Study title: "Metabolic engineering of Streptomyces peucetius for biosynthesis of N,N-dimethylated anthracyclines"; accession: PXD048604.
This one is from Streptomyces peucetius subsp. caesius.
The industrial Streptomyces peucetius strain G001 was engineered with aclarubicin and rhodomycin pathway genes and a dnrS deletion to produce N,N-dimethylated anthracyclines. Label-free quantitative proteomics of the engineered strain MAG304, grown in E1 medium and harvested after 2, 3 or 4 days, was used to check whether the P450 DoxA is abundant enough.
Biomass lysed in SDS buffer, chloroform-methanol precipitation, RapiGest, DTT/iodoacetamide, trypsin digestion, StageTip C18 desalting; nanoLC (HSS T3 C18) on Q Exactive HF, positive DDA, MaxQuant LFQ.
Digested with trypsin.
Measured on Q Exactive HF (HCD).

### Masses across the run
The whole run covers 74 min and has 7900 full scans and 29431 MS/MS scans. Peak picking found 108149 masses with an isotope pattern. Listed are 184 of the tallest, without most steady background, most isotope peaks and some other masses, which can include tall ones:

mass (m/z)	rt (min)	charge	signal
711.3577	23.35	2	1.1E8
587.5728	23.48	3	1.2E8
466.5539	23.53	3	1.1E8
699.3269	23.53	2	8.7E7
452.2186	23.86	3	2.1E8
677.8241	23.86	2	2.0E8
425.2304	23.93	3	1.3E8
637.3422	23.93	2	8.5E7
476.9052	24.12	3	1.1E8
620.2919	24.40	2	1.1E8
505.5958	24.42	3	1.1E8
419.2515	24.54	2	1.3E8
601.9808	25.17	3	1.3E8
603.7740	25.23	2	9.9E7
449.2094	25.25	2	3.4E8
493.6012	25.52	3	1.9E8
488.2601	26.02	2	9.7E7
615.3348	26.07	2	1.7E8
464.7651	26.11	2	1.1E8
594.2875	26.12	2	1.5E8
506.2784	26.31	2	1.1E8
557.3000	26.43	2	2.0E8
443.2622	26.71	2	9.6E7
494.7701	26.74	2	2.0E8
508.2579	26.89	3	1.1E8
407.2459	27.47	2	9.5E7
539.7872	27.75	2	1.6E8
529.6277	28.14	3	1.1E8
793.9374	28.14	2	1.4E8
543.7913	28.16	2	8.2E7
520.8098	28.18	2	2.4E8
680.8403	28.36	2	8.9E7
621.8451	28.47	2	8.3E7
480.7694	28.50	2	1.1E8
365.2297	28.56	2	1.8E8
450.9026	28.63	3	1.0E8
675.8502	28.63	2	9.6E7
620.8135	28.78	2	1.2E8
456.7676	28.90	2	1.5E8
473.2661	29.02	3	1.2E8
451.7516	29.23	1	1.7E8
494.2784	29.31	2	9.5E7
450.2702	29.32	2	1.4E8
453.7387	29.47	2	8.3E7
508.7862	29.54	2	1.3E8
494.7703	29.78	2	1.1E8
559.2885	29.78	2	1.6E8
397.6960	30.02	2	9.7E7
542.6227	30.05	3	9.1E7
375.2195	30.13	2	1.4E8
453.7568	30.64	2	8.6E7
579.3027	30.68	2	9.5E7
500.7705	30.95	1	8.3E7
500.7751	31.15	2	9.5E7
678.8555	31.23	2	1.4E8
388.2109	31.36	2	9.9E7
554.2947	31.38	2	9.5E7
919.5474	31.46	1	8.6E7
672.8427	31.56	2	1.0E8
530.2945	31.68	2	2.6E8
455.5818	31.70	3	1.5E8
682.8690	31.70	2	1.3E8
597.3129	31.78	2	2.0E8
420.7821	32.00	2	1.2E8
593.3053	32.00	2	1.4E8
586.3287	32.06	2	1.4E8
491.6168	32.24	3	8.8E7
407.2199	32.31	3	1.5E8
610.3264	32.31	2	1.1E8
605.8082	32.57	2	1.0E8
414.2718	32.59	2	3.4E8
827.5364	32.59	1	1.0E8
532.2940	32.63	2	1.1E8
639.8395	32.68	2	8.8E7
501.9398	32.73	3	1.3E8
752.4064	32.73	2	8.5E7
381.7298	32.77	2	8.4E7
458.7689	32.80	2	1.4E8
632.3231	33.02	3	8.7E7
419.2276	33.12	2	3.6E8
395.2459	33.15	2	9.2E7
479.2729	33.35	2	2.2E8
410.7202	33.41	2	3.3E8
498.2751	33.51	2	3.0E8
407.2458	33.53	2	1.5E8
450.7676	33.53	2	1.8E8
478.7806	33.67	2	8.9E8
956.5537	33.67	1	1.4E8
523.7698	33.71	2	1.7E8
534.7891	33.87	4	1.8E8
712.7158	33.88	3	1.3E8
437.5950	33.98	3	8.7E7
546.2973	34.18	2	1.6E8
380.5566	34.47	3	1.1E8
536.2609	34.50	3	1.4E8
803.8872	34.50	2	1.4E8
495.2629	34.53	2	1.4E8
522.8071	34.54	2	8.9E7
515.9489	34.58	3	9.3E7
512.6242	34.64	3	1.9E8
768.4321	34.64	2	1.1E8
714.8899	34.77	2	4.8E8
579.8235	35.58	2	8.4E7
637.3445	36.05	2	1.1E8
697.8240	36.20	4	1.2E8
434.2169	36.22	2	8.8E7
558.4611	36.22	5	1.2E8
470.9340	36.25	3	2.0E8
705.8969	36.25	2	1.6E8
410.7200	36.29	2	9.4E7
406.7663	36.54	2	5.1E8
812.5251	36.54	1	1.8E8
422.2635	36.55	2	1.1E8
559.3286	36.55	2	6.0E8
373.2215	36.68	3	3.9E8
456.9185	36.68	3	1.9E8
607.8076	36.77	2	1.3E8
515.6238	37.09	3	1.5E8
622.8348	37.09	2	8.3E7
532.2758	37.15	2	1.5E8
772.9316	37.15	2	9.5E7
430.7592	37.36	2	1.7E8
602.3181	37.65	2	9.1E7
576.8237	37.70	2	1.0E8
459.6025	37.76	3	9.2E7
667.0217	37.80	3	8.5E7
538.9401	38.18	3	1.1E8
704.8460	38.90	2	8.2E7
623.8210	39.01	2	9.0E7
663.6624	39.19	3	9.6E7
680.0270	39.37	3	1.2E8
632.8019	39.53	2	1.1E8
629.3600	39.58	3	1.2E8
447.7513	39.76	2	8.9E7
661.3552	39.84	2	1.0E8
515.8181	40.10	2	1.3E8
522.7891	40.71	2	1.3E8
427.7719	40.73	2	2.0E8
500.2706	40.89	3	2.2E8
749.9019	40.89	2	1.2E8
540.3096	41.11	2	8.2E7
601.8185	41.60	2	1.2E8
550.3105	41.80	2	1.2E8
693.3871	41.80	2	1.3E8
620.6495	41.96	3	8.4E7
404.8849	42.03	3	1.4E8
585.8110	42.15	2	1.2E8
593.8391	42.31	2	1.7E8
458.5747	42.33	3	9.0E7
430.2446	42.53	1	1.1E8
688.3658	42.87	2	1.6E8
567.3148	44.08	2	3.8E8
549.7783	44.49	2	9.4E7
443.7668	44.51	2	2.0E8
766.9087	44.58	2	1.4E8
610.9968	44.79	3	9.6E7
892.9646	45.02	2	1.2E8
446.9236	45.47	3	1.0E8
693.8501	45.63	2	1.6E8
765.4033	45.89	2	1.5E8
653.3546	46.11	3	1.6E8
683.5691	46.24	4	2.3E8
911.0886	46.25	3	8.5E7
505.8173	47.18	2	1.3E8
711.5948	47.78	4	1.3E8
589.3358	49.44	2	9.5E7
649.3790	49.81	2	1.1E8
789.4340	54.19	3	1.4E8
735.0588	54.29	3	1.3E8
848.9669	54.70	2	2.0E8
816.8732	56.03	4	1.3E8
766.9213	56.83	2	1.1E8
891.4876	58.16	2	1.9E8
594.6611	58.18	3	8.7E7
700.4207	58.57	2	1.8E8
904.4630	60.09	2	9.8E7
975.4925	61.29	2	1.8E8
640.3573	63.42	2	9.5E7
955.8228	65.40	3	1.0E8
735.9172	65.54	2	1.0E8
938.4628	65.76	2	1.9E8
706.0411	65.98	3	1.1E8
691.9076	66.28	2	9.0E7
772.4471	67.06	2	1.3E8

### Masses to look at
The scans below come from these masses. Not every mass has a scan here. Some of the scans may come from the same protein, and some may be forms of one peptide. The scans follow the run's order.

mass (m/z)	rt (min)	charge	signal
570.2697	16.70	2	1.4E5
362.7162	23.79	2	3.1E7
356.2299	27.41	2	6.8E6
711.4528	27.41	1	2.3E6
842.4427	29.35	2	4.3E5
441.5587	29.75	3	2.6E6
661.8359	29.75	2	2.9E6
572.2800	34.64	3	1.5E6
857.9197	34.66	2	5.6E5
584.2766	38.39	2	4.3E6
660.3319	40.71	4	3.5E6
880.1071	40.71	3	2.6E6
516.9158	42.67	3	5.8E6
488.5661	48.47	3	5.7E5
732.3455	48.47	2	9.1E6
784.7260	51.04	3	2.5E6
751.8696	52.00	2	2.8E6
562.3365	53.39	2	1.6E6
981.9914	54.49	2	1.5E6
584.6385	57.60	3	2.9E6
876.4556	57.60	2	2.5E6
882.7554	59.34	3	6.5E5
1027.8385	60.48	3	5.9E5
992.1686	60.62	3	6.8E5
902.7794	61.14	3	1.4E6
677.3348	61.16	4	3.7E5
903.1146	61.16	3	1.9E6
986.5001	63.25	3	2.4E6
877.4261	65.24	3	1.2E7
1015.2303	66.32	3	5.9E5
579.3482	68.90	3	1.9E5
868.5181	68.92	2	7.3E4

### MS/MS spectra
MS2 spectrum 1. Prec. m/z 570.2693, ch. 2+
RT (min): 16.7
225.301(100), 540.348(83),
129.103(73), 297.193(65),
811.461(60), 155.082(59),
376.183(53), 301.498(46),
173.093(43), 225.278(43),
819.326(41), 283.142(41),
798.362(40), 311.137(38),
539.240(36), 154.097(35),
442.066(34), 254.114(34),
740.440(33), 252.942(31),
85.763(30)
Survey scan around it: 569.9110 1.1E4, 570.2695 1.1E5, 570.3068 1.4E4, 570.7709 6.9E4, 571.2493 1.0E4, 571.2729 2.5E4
Marked peaks: y3+ +NDK 376.183, y4+ +Y 539.240, y7+ +STA 798.362, y1-H2O+ 129.103, b3-NH3+ 254.114
Call: QAAASTAYNDK (leaning)

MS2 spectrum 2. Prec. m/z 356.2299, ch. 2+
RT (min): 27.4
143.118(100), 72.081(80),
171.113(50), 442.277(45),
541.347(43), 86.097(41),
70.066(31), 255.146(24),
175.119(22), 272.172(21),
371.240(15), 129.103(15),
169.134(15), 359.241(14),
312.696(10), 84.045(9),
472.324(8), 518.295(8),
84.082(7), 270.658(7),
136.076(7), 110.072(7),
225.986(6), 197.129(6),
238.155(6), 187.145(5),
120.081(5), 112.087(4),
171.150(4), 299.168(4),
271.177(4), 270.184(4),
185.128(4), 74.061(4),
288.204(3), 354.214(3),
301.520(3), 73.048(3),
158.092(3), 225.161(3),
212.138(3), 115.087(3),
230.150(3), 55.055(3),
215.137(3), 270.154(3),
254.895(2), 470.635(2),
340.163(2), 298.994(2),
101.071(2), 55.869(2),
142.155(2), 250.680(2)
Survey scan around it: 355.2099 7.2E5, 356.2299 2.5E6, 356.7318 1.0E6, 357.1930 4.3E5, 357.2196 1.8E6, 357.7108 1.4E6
Marked peaks: y1+ +R 175.119, y2+ +P 272.172, y3+ +V 371.240, y4+ +A 442.277, y5+ +V 541.347, y5++ 271.177, b2+ +AV 171.113, b3+ +V 270.184, y1-NH3+ 158.092, y2-NH3+ 255.146, y3-NH3+ 354.214, a2+ 143.118, internal VP-CO 169.134, internal VP 197.129, imm(P) 70.066, imm(V) 72.081, imm(R-NH3) 112.087
Call: AVVAVPR (confident)

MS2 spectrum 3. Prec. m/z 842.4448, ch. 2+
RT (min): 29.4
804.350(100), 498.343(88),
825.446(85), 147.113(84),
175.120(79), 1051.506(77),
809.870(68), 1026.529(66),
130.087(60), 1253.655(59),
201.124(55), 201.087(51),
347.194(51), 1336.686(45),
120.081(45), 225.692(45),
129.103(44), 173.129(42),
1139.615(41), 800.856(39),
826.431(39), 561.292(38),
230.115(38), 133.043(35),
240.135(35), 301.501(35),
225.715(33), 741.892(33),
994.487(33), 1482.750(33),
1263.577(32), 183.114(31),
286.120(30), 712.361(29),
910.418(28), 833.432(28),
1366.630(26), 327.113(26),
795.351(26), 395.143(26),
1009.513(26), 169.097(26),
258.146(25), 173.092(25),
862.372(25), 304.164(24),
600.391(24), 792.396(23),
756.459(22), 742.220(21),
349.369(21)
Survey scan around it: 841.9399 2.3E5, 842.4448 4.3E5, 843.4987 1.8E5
Marked peaks: no ion series assigned
Call: none found

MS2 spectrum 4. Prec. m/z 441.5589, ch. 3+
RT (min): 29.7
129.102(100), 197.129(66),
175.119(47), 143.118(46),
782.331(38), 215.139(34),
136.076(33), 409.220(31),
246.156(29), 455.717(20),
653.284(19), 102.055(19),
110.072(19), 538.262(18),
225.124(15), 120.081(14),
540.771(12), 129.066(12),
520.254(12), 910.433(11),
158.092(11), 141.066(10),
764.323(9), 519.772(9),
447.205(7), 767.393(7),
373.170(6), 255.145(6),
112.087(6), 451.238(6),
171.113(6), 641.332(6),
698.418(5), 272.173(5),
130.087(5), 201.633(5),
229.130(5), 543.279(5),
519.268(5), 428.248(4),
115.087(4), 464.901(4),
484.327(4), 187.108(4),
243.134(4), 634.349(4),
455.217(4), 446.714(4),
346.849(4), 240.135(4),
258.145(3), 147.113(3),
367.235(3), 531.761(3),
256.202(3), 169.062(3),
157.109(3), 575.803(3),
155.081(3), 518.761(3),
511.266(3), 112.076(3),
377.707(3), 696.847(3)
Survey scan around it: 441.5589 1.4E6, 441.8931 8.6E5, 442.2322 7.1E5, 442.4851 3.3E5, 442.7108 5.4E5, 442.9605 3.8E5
Marked peaks: y1+ +R 175.119, y2+ +A 246.156, y3+ +Y 409.220, y4+ +E 538.262, y5+ +D 653.284, y6+ +E 782.331, y7+ +K 910.433, y7++ 455.717, y9++ +GL 540.771, b2+ +EL 243.134, y1-H2O+ 157.109, y1-NH3+ 158.092, y2-NH3+ 229.130, y4-H2O+ 520.254, y6-H2O+ 764.323, y7-H2O++ 446.714, y7-NH3++ 447.205, y9-H2O++ 531.761, b2-H2O+ 225.124, b7-H2O+ 767.393, a1+ 102.055, a2+ 215.139, internal LG-CO 143.118, internal LG 171.113, internal KE-H2O 240.135, internal KE 258.145, internal KED 373.170, internal GLKE 428.248, imm(R-NH3) 112.087, imm(Y) 136.076
Call: ELGLKEDEYAR (confident)

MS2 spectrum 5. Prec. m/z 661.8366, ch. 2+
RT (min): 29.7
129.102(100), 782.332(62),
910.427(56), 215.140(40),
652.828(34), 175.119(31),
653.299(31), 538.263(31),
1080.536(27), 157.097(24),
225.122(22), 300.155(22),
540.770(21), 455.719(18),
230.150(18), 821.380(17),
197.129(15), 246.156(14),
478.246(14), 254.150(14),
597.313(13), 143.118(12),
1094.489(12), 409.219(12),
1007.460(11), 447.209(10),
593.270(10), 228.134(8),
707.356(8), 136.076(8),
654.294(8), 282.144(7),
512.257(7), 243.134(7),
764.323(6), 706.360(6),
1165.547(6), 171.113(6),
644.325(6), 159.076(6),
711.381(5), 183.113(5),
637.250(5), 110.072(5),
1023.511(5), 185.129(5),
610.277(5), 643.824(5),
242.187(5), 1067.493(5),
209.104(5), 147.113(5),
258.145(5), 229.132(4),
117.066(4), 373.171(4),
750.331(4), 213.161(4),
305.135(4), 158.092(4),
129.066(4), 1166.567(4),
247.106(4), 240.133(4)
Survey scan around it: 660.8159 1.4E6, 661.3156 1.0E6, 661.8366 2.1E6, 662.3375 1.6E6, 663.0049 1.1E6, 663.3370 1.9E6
Same neutral mass as scan 4, at another charge and at about the same time. Recurring here: that scan's y1+, y2+, y3+, y4+, y6+, y7+, y7++ and y9++.
Marked peaks: y1+ +R 175.119, y2+ +A 246.156, y3+ +Y 409.219, y4+ +E 538.263, y6+ +ED 782.332, y7+ +K 910.427, y7++ 455.719, y8+ +L 1023.511, y8++ 512.257, y9+ +G 1080.536, y9++ 540.770, y10++ +L 597.313, b2+ +EL 243.134, b3+ +G 300.155, y1-NH3+ 158.092, y2-NH3+ 229.132, y6-H2O+ 764.323, y7-NH3++ 447.209, b2-H2O+ 225.122, b3-H2O+ 282.144, a2+ 215.140, prec-H2O++ 652.828, internal LG-CO 143.118, internal LG 171.113, internal KE-CO 230.150, internal KE-H2O 240.133, internal LK 242.187, internal KE 258.145, internal KED 373.171, imm(Y) 136.076
Call: ELGLKEDEYAR (confident)
Probable co-eluting peptide: GVASGQDIDTAMR, charge 2, m/z 660.82; its peaks: b2+ 157.097, b3+ 228.134, y4+ 478.246, y5+ 593.270, y6+ 706.360, y7+ 821.380

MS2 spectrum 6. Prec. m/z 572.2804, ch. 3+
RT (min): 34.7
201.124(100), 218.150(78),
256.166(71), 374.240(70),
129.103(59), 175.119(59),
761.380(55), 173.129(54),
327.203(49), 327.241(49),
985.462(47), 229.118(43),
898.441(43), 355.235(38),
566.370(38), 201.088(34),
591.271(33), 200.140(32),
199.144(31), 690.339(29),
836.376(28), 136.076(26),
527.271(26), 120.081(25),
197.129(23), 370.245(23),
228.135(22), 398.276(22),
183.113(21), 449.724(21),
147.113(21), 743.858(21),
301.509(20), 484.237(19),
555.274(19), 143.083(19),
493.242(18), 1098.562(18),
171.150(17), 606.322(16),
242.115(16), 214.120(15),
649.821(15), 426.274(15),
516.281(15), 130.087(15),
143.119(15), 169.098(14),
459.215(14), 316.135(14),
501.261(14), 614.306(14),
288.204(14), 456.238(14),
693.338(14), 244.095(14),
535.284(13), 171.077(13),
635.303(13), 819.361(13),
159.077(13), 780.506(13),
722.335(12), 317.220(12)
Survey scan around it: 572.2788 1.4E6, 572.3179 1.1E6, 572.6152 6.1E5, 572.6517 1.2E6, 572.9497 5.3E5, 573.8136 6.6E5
Marked peaks: y1+ +R 175.119, y5+ 591.271, y6+ +V 690.339, y7+ +A 761.380, y8+ +H 898.441, y8++ 449.724, y9+ +S 985.462, y9++ 493.242, y10+ +L 1098.562, y11++ +E 614.306, y12++ +A 649.821, y13++ +S 693.338, y14++ +T 743.858, b2+ +VE 229.118, y9-H2O++ 484.237, a2+ 201.124
Call: VETSAELSHAVSEAER (confident)

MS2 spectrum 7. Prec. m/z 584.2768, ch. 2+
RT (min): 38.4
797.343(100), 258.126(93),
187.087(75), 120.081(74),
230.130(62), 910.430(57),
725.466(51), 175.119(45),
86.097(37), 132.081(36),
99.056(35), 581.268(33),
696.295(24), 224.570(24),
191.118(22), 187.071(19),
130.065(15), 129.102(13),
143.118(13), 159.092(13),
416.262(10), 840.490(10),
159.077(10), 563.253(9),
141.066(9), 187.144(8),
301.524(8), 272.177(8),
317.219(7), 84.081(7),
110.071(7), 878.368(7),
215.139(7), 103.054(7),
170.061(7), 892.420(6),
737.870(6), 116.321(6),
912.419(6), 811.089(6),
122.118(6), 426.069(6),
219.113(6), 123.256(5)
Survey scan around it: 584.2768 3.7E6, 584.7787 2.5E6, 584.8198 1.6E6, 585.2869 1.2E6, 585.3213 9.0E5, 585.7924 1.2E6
Marked peaks: y1+ +R 175.119, y4+ +QYD 581.268, y5+ +D 696.295, y6+ +T 797.343, y7+ +I 910.430, b2+ +AW 258.126, y4-H2O+ 563.253, y7-H2O+ 892.420, a2+ 230.130, internal IT-CO 187.144, internal IT 215.139, imm(L/I) 86.097, imm(W) 159.092
Call: AWITDQYDR (confident)

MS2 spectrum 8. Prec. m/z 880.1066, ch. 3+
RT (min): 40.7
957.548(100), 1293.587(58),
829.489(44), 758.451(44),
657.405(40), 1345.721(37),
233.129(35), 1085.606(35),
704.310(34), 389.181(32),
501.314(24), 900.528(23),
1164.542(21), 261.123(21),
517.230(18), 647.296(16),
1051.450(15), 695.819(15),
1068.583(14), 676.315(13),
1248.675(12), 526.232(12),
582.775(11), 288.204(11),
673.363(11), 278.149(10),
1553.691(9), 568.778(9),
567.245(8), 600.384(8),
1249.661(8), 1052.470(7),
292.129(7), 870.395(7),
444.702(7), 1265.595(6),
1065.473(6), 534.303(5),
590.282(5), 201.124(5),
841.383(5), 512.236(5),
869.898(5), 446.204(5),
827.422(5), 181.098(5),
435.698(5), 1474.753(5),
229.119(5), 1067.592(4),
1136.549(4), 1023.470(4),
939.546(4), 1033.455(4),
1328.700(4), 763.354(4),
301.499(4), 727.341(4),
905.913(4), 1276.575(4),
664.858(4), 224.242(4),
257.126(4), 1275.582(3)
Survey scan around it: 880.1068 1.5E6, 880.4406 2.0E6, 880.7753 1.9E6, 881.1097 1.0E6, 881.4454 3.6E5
Marked peaks: y5+ 501.314, y6+ +V 600.384, y7+ +G 657.405, y8+ +T 758.451, y9+ +A 829.489, y10+ +A 900.528, y11+ +G 957.548, y12+ +Q 1085.606, y13+ +Y 1248.675, y14+ +P 1345.721, y14++ 673.363, y15+ +E 1474.753, b2+ +VE 229.119, b5+ +SHN 567.245, b6+ +H 704.310, b8++ +PS 444.702, b9+ +Y 1051.450, b9++ 526.232, b10+ +I 1164.542, b10++ 582.775, b11+ +E 1293.587, b11++ 647.296, b12++ +P 695.819, b13+ +Y 1553.691, b14++ +Q 841.383, b15++ +G 869.898, y11-H2O+ 939.546, y12-H2O+ 1067.592, y12-NH3+ 1068.583, y12-H2O++ 534.303, y14-NH3+ 1328.700, y14-NH3++ 664.858, b8-H2O++ 435.698, b9-H2O+ 1033.455, b9-H2O++ 517.230, b11-H2O+ 1275.582, a2+ 201.124, a6+ 676.315, a9+ 1023.470, a10+ 1136.549, a11+ 1265.595, internal PY-CO 233.129, internal QGA 257.126, internal PY 261.123, internal YQ 292.129, internal PYQ 389.181, internal PYQG 446.204, internal PSYIE 590.282, b15++ 13C 870.395, b11-H2O+ 13C 1276.575
Call: VESHNHPSYIEPYQGAATGVGGIVR (confident)

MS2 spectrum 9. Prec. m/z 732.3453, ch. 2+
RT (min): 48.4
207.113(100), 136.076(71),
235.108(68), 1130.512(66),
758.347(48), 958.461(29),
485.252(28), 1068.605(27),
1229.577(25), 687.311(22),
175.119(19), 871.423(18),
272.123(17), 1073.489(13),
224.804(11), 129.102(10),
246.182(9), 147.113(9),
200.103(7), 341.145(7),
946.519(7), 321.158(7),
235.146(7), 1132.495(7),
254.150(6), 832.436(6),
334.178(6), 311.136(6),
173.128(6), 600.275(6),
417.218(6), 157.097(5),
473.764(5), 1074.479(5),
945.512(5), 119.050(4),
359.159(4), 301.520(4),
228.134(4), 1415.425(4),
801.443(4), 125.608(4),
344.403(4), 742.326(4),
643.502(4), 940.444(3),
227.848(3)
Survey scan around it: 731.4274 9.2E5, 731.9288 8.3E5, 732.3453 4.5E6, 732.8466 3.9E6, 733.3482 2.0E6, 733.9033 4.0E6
Marked peaks: y1+ +R 175.119, y3+ +FY 485.252, y4+ +D 600.275, y5+ +S 687.311, y6+ +A 758.347, y7+ +I 871.423, y8+ +S 958.461, y9+ +D 1073.489, y10+ +G 1130.512, y11+ +V 1229.577, b2+ +AY 235.108, b3+ +V 334.178, y2-NH3+ 321.158, y8-H2O+ 940.444, a2+ 207.113, internal VG-CO 129.102, internal VG 157.097, internal VGD 272.123, internal FY 311.136, internal VGDS 359.159, imm(Y) 136.076
Call: AYVGDSIASDFYR (confident)

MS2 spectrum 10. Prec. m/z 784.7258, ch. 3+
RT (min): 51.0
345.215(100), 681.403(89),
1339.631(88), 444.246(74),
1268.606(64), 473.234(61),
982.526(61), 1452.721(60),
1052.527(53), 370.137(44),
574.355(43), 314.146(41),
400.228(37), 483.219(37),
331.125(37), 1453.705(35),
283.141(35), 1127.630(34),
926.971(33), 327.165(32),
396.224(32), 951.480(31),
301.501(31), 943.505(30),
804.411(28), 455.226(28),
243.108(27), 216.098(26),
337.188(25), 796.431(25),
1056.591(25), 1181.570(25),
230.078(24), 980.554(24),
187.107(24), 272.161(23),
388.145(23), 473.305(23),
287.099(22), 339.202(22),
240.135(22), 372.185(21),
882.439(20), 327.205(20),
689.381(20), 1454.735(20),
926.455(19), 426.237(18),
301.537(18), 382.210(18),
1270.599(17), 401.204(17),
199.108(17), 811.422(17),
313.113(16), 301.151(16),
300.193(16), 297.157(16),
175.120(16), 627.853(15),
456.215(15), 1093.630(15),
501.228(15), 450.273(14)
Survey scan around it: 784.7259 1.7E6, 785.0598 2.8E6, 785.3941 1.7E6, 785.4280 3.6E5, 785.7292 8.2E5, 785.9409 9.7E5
Marked peaks: y3+ +PTK 345.215, y4+ +K 473.305, y5+ +T 574.355, y6+ +D 689.381, y7+ +D 804.411, y8+ +F 951.480, y9+ +T 1052.527, y10+ +E 1181.570, y11+ +S 1268.606, y12+ +A 1339.631, y13+ +L 1452.721, b3+ +TGG 216.098, b4+ +D 331.125, b5+ +G 388.145, b6+ +I 501.228, y3-H2O+ 327.205, b4-H2O+ 313.113, b5-H2O+ 370.137, b6-H2O+ 483.219, b11-H2O+ 882.439, a6+ 473.234, internal GGD 230.078, internal LAS 272.161, internal GGDG 287.099, internal SVL 300.193, internal GGVS 301.151, internal LASE 401.204
Call: TGGDGIGGVSVLASETFDDTKPTK (confident)

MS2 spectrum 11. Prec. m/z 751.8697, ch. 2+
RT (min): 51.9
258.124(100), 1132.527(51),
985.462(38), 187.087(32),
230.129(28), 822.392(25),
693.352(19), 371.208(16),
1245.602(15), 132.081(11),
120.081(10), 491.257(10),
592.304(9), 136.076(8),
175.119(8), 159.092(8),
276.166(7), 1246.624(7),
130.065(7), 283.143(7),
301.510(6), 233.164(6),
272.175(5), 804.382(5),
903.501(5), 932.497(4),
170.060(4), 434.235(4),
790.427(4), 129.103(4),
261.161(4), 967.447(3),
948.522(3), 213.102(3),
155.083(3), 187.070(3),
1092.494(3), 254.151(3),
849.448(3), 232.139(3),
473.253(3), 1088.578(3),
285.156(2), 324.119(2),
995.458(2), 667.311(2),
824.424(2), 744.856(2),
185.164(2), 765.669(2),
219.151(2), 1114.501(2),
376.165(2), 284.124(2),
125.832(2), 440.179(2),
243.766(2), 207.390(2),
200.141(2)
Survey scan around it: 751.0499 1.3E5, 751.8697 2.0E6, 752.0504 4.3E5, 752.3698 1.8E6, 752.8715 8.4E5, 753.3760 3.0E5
Marked peaks: y1+ +R 175.119, y2+ +G 232.139, y4+ +TT 434.235, y5+ +G 491.257, y6+ +T 592.304, y7+ +T 693.352, y8+ +E 822.392, y9+ +Y 985.462, y10+ +F 1132.527, y11+ +I 1245.602, b2+ +AW 258.124, b3+ +I 371.208, y8-H2O+ 804.382, y9-H2O+ 967.447, a2+ 230.129, internal IF-CO 233.164, internal IF 261.161, internal FYE 440.179, imm(F) 120.081, imm(Y) 136.076, imm(W) 159.092
Call: AWIFYETTGTTGR (confident)

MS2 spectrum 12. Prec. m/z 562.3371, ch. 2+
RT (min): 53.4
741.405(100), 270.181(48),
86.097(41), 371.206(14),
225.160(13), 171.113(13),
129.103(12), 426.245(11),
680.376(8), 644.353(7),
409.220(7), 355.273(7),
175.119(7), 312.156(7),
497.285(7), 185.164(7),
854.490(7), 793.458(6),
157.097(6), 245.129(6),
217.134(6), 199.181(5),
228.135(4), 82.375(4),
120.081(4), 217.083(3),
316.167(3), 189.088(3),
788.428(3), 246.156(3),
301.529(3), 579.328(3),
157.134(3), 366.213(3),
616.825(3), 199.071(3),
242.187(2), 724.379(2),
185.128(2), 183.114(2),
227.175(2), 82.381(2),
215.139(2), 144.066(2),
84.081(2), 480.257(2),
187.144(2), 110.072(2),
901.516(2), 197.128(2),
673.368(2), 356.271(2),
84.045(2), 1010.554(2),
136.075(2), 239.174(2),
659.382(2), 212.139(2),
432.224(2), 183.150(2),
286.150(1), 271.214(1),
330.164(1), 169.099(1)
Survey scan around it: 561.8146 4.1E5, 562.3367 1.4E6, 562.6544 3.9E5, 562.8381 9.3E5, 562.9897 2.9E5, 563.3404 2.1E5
Marked peaks: y1+ +R 175.119, y4+ +PGP 426.245, y5+ +A 497.285, y6+ +F 644.353, y7+ +P 741.405, y7++ 371.206, y8+ +I 854.490, b2+ +LG 171.113, b3+ +V 270.181, y4-NH3+ 409.220, y5-NH3+ 480.257, y7-NH3+ 724.379, a3+ 242.187, internal GV-CO 129.103, internal GV 157.097, internal AP 169.099, internal PF-CO 217.134, internal PF 245.129, internal PFA 316.167, imm(L/I) 86.097, imm(F) 120.081
Call: LGVIPFAPGPR (confident)

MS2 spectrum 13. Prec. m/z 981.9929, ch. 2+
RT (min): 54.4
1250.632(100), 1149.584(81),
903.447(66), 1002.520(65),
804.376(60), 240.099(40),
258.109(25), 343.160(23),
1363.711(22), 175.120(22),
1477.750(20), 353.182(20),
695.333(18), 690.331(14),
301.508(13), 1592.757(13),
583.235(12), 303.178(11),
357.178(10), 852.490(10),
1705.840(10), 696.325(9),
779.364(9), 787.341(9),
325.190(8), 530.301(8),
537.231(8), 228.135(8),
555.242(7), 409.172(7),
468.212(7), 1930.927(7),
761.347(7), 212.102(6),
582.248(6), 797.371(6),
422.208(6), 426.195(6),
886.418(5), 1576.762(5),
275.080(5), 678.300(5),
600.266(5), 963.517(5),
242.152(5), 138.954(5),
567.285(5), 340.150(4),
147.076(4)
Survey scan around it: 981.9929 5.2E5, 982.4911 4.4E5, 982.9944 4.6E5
Marked peaks: y1+ +R 175.120, y2+ +Q 303.178, y4+ +NL 530.301, y5+ +C[+57.0215] 690.331, y6+ +N 804.376, y7+ +V 903.447, y8+ +V 1002.520, y9+ +F 1149.584, y10+ +T 1250.632, y11+ +L 1363.711, y12+ +N 1477.750, y13+ +D 1592.757, y14+ +L 1705.840, b2+ +EQ 258.109, b5+ +LDN 600.266, y6-NH3+ 787.341, y7-NH3+ 886.418, b2-H2O+ 240.099, b3-H2O+ 353.182, b4-H2O+ 468.212, b5-H2O+ 582.248, b5-NH3+ 583.235, b6-H2O+ 695.333, b6-NH3+ 696.325, b7-NH3+ 797.371, internal NL 228.135, internal QL 242.152, internal NC[+57.0215] 275.080, internal LDN 343.160, internal QLD 357.178
Call: EQLDNLTFVVNC[+57.0215]NLQR (confident)

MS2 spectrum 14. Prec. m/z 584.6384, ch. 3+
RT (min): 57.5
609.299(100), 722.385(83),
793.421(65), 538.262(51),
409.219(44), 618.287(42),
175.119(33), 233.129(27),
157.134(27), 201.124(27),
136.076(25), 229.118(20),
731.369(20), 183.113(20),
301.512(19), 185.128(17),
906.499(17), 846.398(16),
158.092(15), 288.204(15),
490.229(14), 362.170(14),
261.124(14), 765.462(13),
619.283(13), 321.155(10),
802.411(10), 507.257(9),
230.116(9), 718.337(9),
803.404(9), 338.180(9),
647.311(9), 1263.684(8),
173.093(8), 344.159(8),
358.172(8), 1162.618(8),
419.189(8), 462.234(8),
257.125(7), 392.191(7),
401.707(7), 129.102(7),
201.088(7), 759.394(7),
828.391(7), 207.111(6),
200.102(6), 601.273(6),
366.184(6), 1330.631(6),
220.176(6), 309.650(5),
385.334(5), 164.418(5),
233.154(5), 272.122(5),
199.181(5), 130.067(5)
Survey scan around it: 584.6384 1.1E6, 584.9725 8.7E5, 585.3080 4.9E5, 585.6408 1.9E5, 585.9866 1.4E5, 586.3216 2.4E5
Marked peaks: y1+ +R 175.119, y2+ +Y 338.180, y3+ +A 409.219, y4+ +E 538.262, y5+ +A 609.299, y6+ +L 722.385, y7+ +A 793.421, y8+ +L 906.499, y11+ +GAQ 1162.618, y12+ +T 1263.684, b2+ +LD 229.118, b6+ 647.311, b7+ +A 718.337, b8+ +Q 846.398, y1-NH3+ 158.092, y2-NH3+ 321.155, y3-NH3+ 392.191, y4-NH3++ 261.124, b8-H2O+ 828.391, a2+ 201.124, internal LA-CO 157.134, internal AE-CO 173.093, internal LA 185.128, internal AQ 200.102, internal AE 201.088, internal GAQ 257.125, internal AEA 272.122, internal PYT-H2O 344.159, internal TGAQ 358.172, internal PYT 362.170, internal PYTGA 490.229, internal PYTGAQ 618.287, imm(Y) 136.076
Call: LDPYTGAQLALAEAYR (confident)

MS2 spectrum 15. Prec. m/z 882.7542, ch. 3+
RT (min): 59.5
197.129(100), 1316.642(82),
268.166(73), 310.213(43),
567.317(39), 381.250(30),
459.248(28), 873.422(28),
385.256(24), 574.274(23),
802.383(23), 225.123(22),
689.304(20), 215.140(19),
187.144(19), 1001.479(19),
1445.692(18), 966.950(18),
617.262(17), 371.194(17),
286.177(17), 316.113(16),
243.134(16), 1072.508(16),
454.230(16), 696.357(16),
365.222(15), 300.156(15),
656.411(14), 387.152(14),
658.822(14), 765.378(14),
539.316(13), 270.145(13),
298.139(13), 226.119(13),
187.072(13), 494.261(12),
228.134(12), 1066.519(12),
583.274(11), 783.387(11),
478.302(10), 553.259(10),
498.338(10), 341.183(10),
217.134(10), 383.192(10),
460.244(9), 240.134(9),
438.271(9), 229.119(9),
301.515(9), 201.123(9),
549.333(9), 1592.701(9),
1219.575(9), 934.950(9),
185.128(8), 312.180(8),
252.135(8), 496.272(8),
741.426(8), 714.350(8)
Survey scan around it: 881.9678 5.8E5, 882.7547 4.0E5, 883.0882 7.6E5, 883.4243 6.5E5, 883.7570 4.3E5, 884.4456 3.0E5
Marked peaks: y2+ +HR 312.180, y3+ +F 459.248, y4+ +D 574.274, y5+ +D 689.304, y6+ +L 802.383, y7+ +A 873.422, y8+ +Q 1001.479, y9+ +A 1072.508, y10+ +F 1219.575, y11+ +P 1316.642, y11++ 658.822, y12+ +E 1445.692, y13+ +M[+15.9949] 1592.701, y17++ 966.950, b2+ +LT 215.140, b3+ +A 286.177, y12-H2O++ 714.350, y17-CH4SO++ 934.950, b2-H2O+ 197.129, b3-H2O+ 268.166, b4-H2O+ 381.250, b5-H2O+ 496.272, b6-H2O+ 567.317, b7-H2O+ 696.357, a2+ 187.144, internal AI 185.128, internal DA 187.072, internal ID-CO 201.123, internal ID 229.119, internal PTA-H2O 252.135, internal PTA 270.145, internal AEP 298.139, internal AID 300.156, internal DAE 316.113, internal PTAA 341.183, internal AIDA 371.194, internal PTAAM[+15.9949]E 617.262
Call: LTAIDAEPTAAM[+15.9949]EPFAQALDDFHR (confident)

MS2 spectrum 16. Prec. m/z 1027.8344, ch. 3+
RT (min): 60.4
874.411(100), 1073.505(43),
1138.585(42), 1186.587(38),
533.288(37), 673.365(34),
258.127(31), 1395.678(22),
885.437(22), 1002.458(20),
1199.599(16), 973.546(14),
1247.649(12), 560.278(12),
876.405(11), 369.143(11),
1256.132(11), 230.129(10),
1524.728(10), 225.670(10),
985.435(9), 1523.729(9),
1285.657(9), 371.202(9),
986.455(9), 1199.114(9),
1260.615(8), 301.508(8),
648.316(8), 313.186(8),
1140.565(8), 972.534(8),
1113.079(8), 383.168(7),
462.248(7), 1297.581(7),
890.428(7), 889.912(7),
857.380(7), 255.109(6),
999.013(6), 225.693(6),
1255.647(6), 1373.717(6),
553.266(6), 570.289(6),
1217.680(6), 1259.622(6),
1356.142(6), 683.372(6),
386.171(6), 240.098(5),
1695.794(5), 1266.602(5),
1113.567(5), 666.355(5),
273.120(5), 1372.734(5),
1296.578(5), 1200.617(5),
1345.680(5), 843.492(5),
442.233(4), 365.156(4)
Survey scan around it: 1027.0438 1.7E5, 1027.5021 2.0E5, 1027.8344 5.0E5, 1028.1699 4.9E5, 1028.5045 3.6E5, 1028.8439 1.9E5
Marked peaks: y4+ 462.248, y5+ +A 533.288, y6+ +D 648.316, y8+ +PE 874.411, y9+ +Q 1002.458, y10+ +A 1073.505, y11+ +L 1186.587, y12+ +V 1285.657, y24++ 1356.142, b2+ +AW 258.127, b3+ +I 371.202, b11+ 1395.678, b12+ +Q 1523.729, b14+ +GN[+0.9840] 1695.794, y8-NH3+ 857.380, y9-NH3+ 985.435, b15-H2O++ 889.912, b22-NH3++ 1266.602, a2+ 230.129, internal LAQ 313.186, b12+ 13C 1524.728
Call: AWITDQYDRFVQGN[+0.9840]TVLAQPEDAGMVR (fairly confident)

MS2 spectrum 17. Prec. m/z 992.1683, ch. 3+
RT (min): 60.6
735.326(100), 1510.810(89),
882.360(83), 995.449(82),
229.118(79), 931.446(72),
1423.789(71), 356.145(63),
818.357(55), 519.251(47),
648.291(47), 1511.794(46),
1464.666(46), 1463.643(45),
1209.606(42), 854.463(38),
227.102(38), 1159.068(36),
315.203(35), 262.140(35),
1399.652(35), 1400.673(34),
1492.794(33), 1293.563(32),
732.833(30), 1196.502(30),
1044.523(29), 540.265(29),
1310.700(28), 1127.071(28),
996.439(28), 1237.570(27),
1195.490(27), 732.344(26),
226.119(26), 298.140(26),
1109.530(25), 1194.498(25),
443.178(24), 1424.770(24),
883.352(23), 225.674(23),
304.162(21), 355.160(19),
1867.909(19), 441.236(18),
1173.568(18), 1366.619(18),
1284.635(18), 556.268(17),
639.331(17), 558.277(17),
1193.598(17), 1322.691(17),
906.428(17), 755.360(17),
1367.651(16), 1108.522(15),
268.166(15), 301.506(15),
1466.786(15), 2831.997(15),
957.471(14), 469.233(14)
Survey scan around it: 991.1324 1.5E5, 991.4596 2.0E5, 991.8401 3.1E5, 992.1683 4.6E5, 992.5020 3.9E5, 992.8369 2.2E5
Marked peaks: y2+ +ER 304.162, y4+ +SQ 519.251, y5+ +E 648.291, y6+ +S 735.326, y7+ +M[+15.9949] 882.360, y8+ +L 995.449, y9+ +I 1108.522, y10+ +E 1237.570, y11+ +E 1366.619, y12+ +P 1463.643, y12++ 732.344, y20++ 1159.068, b2+ +VE 229.118, b5+ +LDT 558.277, b12+ 1310.700, b13+ +L 1423.789, b14+ +S 1510.810, y7-CH4SO+ 818.357, y8-CH4SO+ 931.446, y9-CH4SO+ 1044.523, y10-CH4SO+ 1173.568, y20-CH4SO++ 1127.071, b5-H2O+ 540.265, b6-H2O+ 639.331, b14-H2O+ 1492.794, internal PE 227.102, internal PEE 356.145, internal SPEE 443.178, y9+ 13C 1109.530
Call: VELDTVPLRDATLSPEEILM[+15.9949]SESQER via the M+1 peak (confident)

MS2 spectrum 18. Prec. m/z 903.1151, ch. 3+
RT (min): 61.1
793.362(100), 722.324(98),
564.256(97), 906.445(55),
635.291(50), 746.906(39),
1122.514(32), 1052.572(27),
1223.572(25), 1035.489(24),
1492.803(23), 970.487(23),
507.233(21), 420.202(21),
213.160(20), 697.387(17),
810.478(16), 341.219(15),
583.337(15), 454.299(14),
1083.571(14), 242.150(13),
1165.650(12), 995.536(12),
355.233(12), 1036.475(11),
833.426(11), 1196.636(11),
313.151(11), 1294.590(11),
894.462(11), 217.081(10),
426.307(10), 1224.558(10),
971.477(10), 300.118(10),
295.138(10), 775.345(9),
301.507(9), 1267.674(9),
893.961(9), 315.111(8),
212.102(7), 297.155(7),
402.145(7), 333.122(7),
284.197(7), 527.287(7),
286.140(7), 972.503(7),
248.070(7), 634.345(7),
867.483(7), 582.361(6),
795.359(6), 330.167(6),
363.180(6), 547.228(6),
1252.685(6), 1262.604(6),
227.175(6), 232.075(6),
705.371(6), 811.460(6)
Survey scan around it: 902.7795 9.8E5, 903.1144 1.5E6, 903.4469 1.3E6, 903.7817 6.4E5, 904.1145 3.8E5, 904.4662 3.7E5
Marked peaks: y3+ +GMR 363.180, y4+ +G 420.202, y5+ +S 507.233, y6+ +G 564.256, y7+ +A 635.291, y8+ +S 722.324, y9+ +A 793.362, y10+ +L 906.445, y11+ +E 1035.489, y12+ +S 1122.514, y13+ +T 1223.572, y14+ +A 1294.590, b2+ +LV 213.160, b3+ +A 284.197, b4+ +G 341.219, b5+ +I 454.299, b6+ +Q 582.361, b7+ +D 697.387, b8+ +L 810.478, b9+ +G 867.483, b12+ +GAG 1052.572, b13+ +L 1165.650, b14+ +S 1252.685, y6-NH3+ 547.228, y9-H2O+ 775.345, a5+ 426.307, internal SE 217.081, internal C[+57.0215]A 232.075, internal IQ 242.150, internal SC[+57.0215] 248.070, internal DLG 286.140, internal C[+57.0215]AT-H2O 315.111, internal SEL 330.167, internal C[+57.0215]AT 333.122
Call: LVAGIQDLGGAGLSC[+57.0215]ATSELASAGSGGMR via the M+1 peak (confident)

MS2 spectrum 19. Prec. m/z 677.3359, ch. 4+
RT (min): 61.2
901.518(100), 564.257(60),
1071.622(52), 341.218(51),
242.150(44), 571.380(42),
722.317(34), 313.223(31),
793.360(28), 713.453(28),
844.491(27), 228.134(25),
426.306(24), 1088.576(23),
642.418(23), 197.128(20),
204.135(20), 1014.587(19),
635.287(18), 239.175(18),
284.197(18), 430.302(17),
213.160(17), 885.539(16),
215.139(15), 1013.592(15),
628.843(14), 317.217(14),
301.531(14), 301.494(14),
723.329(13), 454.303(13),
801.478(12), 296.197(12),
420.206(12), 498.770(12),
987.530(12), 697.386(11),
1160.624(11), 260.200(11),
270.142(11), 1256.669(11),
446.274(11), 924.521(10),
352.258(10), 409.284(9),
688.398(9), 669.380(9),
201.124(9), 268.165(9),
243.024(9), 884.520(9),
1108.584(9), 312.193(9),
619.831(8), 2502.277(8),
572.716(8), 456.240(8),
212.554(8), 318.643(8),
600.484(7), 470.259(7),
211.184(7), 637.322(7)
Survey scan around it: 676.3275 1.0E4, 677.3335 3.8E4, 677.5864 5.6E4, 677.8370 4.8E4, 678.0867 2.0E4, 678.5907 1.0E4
Marked peaks: y4+ 420.206, y6+ +GS 564.257, y7+ +A 635.287, y8+ +S 722.317, y9+ +A 793.360, b2+ +LV 213.160, b3+ +A 284.197, b4+ +G 341.218, b5+ +I 454.303, b7+ +QD 697.386, b10+ +LGG 924.521, a4+ 313.223, a5+ 426.306, internal VAG 228.134, internal AGI 242.150, internal IQDL 470.259
Call: LVAGIQDLGGAGLSC[+57.0215]ATSELASAGSGGMR (fairly confident)
Probable co-eluting peptide: IGIGLGMAAPTILK, charge 2, m/z 677.91; its peaks: y5+ 571.380, y6+ 642.418, y7+ 713.453, y8+ 844.491, y9+ 901.518, y11+ 1071.622

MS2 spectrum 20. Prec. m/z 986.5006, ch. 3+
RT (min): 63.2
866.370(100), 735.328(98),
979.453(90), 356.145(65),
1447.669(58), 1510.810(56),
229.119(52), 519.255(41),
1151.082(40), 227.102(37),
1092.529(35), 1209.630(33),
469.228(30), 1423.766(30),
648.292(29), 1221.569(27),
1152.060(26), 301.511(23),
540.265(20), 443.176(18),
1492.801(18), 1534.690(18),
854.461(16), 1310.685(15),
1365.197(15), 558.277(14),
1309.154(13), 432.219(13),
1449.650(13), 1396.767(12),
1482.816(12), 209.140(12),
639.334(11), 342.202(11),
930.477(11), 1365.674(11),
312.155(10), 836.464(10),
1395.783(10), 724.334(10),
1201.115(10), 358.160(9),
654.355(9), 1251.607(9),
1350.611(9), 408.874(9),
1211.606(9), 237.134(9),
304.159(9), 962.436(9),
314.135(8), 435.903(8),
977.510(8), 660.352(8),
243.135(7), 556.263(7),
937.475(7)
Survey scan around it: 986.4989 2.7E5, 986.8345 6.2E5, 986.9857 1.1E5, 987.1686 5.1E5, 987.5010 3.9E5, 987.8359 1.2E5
Marked peaks: y2+ +ER 304.159, y3+ +Q 432.219, y4+ +S 519.255, y5+ +E 648.292, y6+ +S 735.328, y7+ +M 866.370, y8+ +L 979.453, y9+ +I 1092.529, y10+ +E 1221.569, y11+ +E 1350.611, y12+ +P 1447.669, y12++ 724.334, y13+ +S 1534.690, y20++ 1151.082, y24++ 1365.197, b2+ +VE 229.119, b3+ +L 342.202, b5+ +DT 558.277, b11+ 1209.630, b12+ +T 1310.685, b13+ +L 1423.766, b14+ +S 1510.810, y8-NH3+ 962.436, b5-H2O+ 540.265, b6-H2O+ 639.334, b14-H2O+ 1492.801, b22-NH3++ 1211.606, a13+ 1395.783, a14+ 1482.816, internal PE 227.102, internal EL 243.135, internal SPE 314.135, internal PEE 356.145, internal ELD 358.160, internal SPEE 443.176, internal PEEI 469.228, internal PLRDAT 654.355
Call: VELDTVPLRDATLSPEEILMSESQER (confident)

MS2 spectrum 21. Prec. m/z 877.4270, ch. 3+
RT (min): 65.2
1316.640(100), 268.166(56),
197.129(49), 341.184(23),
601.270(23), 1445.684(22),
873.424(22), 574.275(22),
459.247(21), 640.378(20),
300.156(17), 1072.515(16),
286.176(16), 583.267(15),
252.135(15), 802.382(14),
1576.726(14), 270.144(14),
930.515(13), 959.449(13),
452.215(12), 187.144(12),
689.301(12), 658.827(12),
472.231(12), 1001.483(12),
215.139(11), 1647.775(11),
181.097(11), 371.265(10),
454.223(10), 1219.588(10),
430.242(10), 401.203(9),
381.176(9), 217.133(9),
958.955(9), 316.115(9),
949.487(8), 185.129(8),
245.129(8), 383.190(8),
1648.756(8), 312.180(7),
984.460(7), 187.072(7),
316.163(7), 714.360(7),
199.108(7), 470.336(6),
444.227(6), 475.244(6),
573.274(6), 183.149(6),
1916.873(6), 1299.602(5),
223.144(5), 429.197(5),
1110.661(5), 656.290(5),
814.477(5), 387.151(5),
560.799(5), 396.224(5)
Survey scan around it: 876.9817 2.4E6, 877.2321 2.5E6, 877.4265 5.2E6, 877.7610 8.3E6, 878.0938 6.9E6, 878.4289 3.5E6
Relative to scan 15, this peptide measures about 15.98 Da lighter. The peaks in common include that scan's y6+, y7+, y8+, y9+, y10+, y11+, y11++ and y12+. Moved by the same mass, divided by the ion's charge: that scan's y13+ to 1576.726, y17++ to 958.955.
Marked peaks: y2+ +HR 312.180, y3+ +F 459.247, y4+ +D 574.275, y5+ +D 689.301, y6+ +L 802.382, y7+ +A 873.424, y8+ +Q 1001.483, y9+ +A 1072.515, y10+ +F 1219.588, y11+ +P 1316.640, y11++ 658.827, y12+ +E 1445.684, y13+ +M 1576.726, y14+ +A 1647.775, y17++ +PTA 958.955, b2+ +LT 215.139, b3+ +A 286.176, y8-NH3+ 984.460, b2-H2O+ 197.129, b3-H2O+ 268.166, a2+ 187.144, internal PT-H2O 181.097, internal AI 185.129, internal DA 187.072, internal PT 199.108, internal PF-CO 217.133, internal PF 245.129, internal PTA-H2O 252.135, internal PTA 270.144, internal AID 300.156, internal DAE 316.115, internal PTAA 341.184, internal TAID 401.203, internal IDAE 429.197, internal PFAQ 444.227, internal PTAAME 601.270, y17++ 13C 959.449
Call: LTAIDAEPTAAMEPFAQALDDFHR (confident)

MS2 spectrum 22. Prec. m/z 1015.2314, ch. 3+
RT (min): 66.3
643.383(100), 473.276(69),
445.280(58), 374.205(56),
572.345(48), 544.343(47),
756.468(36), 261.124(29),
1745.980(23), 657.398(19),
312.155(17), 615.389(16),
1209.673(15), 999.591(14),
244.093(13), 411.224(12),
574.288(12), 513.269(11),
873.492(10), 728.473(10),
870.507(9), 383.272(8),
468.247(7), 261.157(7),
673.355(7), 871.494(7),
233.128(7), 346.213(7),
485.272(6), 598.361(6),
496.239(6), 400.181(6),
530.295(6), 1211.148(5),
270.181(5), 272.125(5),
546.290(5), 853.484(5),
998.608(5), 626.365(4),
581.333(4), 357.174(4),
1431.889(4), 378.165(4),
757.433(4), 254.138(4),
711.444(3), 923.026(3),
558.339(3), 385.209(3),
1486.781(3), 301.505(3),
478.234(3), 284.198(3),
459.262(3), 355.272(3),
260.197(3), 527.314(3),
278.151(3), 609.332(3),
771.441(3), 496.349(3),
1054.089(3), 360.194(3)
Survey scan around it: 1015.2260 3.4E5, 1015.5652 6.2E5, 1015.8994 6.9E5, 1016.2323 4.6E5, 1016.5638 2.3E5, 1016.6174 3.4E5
Marked peaks: y2+ +LK 260.197, y13+ 1431.889, y16+ +PGC[+57.0215] 1745.980, y16++ 873.492, y17++ +V 923.026, y19++ +VY 1054.089, y22++ +PVD 1209.673, b3+ +GVD 272.125, b4+ +Q 400.181, b5+ +I 513.269, y3-H2O+ 355.272, b5-NH3+ 496.239, b6-NH3+ 609.332, a5+ 485.272
Call: GVDQIIPVDVYVPGC[+57.0215]PPRPEALLQGILK (fairly confident)

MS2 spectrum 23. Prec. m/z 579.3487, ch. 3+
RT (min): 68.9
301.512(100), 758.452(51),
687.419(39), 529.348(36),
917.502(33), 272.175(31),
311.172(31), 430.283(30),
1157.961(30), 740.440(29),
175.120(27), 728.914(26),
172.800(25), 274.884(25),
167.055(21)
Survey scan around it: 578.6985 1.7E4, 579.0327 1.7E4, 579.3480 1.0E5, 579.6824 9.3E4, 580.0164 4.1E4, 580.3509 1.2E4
Marked peaks: y1+ +R 175.120, y4+ +VVG 430.283, y5+ +V 529.348, y7+ +SA 687.419, y8+ +A 758.452, y8-H2O+ 740.440, a2+ 272.175, internal APAA 311.172
Call: WLAPAAALALASAVVVGR (fairly confident)

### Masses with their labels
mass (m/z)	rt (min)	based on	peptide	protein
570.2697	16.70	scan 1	QAAASTAYNDK (uncertain)	-
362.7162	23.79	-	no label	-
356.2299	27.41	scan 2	AVVAVPR	purL
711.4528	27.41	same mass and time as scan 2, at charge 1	AVVAVPR	purL
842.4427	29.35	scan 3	no label	-
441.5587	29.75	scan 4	ELGLKEDEYAR	purL
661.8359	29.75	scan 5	ELGLKEDEYAR	purL
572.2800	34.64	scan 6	VETSAELSHAVSEAER	-
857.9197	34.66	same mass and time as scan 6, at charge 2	VETSAELSHAVSEAER	-
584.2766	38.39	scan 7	AWITDQYDR	purL
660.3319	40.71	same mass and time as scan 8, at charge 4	VESHNHPSYIEPYQGAATGVGGIVR	purL
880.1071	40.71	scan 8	VESHNHPSYIEPYQGAATGVGGIVR	purL
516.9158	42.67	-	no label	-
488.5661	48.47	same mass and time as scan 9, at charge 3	AYVGDSIASDFYR	Ferritin-like domain-containing protein (A0ABY6IB73)
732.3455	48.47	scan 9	AYVGDSIASDFYR	Ferritin-like domain-containing protein (A0ABY6IB73)
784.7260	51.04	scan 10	TGGDGIGGVSVLASETFDDTKPTK	purL
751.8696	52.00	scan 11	AWIFYETTGTTGR	-
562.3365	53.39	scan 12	LGVIPFAPGPR	nuoB
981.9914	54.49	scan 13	EQLDNLTFVVNC[+57.0215]NLQR	-
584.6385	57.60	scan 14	LDPYTGAQLALAEAYR	purL
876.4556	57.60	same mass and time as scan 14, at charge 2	LDPYTGAQLALAEAYR	purL
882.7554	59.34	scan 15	LTAIDAEPTAAM[+15.9949]EPFAQALDDFHR	Ferritin-like domain-containing protein (A0ABY6IB73)
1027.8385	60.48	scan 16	AWITDQYDRFVQGN[+0.9840]TVLAQPEDAGMVR	purL
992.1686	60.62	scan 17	VELDTVPLRDATLSPEEILM[+15.9949]SESQER via the M+1 peak	purL
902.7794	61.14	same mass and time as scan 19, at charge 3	LVAGIQDLGGAGLSC[+57.0215]ATSELASAGSGGMR	purL
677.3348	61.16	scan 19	LVAGIQDLGGAGLSC[+57.0215]ATSELASAGSGGMR	purL
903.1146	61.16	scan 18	LVAGIQDLGGAGLSC[+57.0215]ATSELASAGSGGMR via the M+1 peak	purL
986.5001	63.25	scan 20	VELDTVPLRDATLSPEEILMSESQER	purL
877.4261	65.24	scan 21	LTAIDAEPTAAMEPFAQALDDFHR	Ferritin-like domain-containing protein (A0ABY6IB73)
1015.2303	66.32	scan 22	GVDQIIPVDVYVPGC[+57.0215]PPRPEALLQGILK	nuoB
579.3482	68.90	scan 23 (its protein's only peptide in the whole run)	WLAPAAALALASAVVVGR	SRPBCC domain-containing protein (A0ABY6I8X5) (rests on one peptide)
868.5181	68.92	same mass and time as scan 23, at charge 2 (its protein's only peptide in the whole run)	WLAPAAALALASAVVVGR	SRPBCC domain-containing protein (A0ABY6I8X5) (rests on one peptide)

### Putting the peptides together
- Scans 2, 4, 5, 7, 8, 10, 14, 16, 17, 18, 19 and 20: 9 peptides of Phosphoribosylformylglycinamidine synthase subunit PurL (purL, A0ABY6I7X6). These scans cover residues 21-31, 101-125, 222-245, 272-326, 433-459, 481-496 and 689-695 of its 749 residues.
- Scans 9, 15 and 21: 2 peptides of Ferritin-like domain-containing protein (OGH68_24130, A0ABY6IB73). These scans cover residues 86-109 and 123-135 of its 244 residues.
- Scans 12 and 22: 2 peptides of NADH-quinone oxidoreductase subunit B (nuoB, A0ABY6I9T5). These scans cover residues 90-100 and 154-181 of its 230 residues.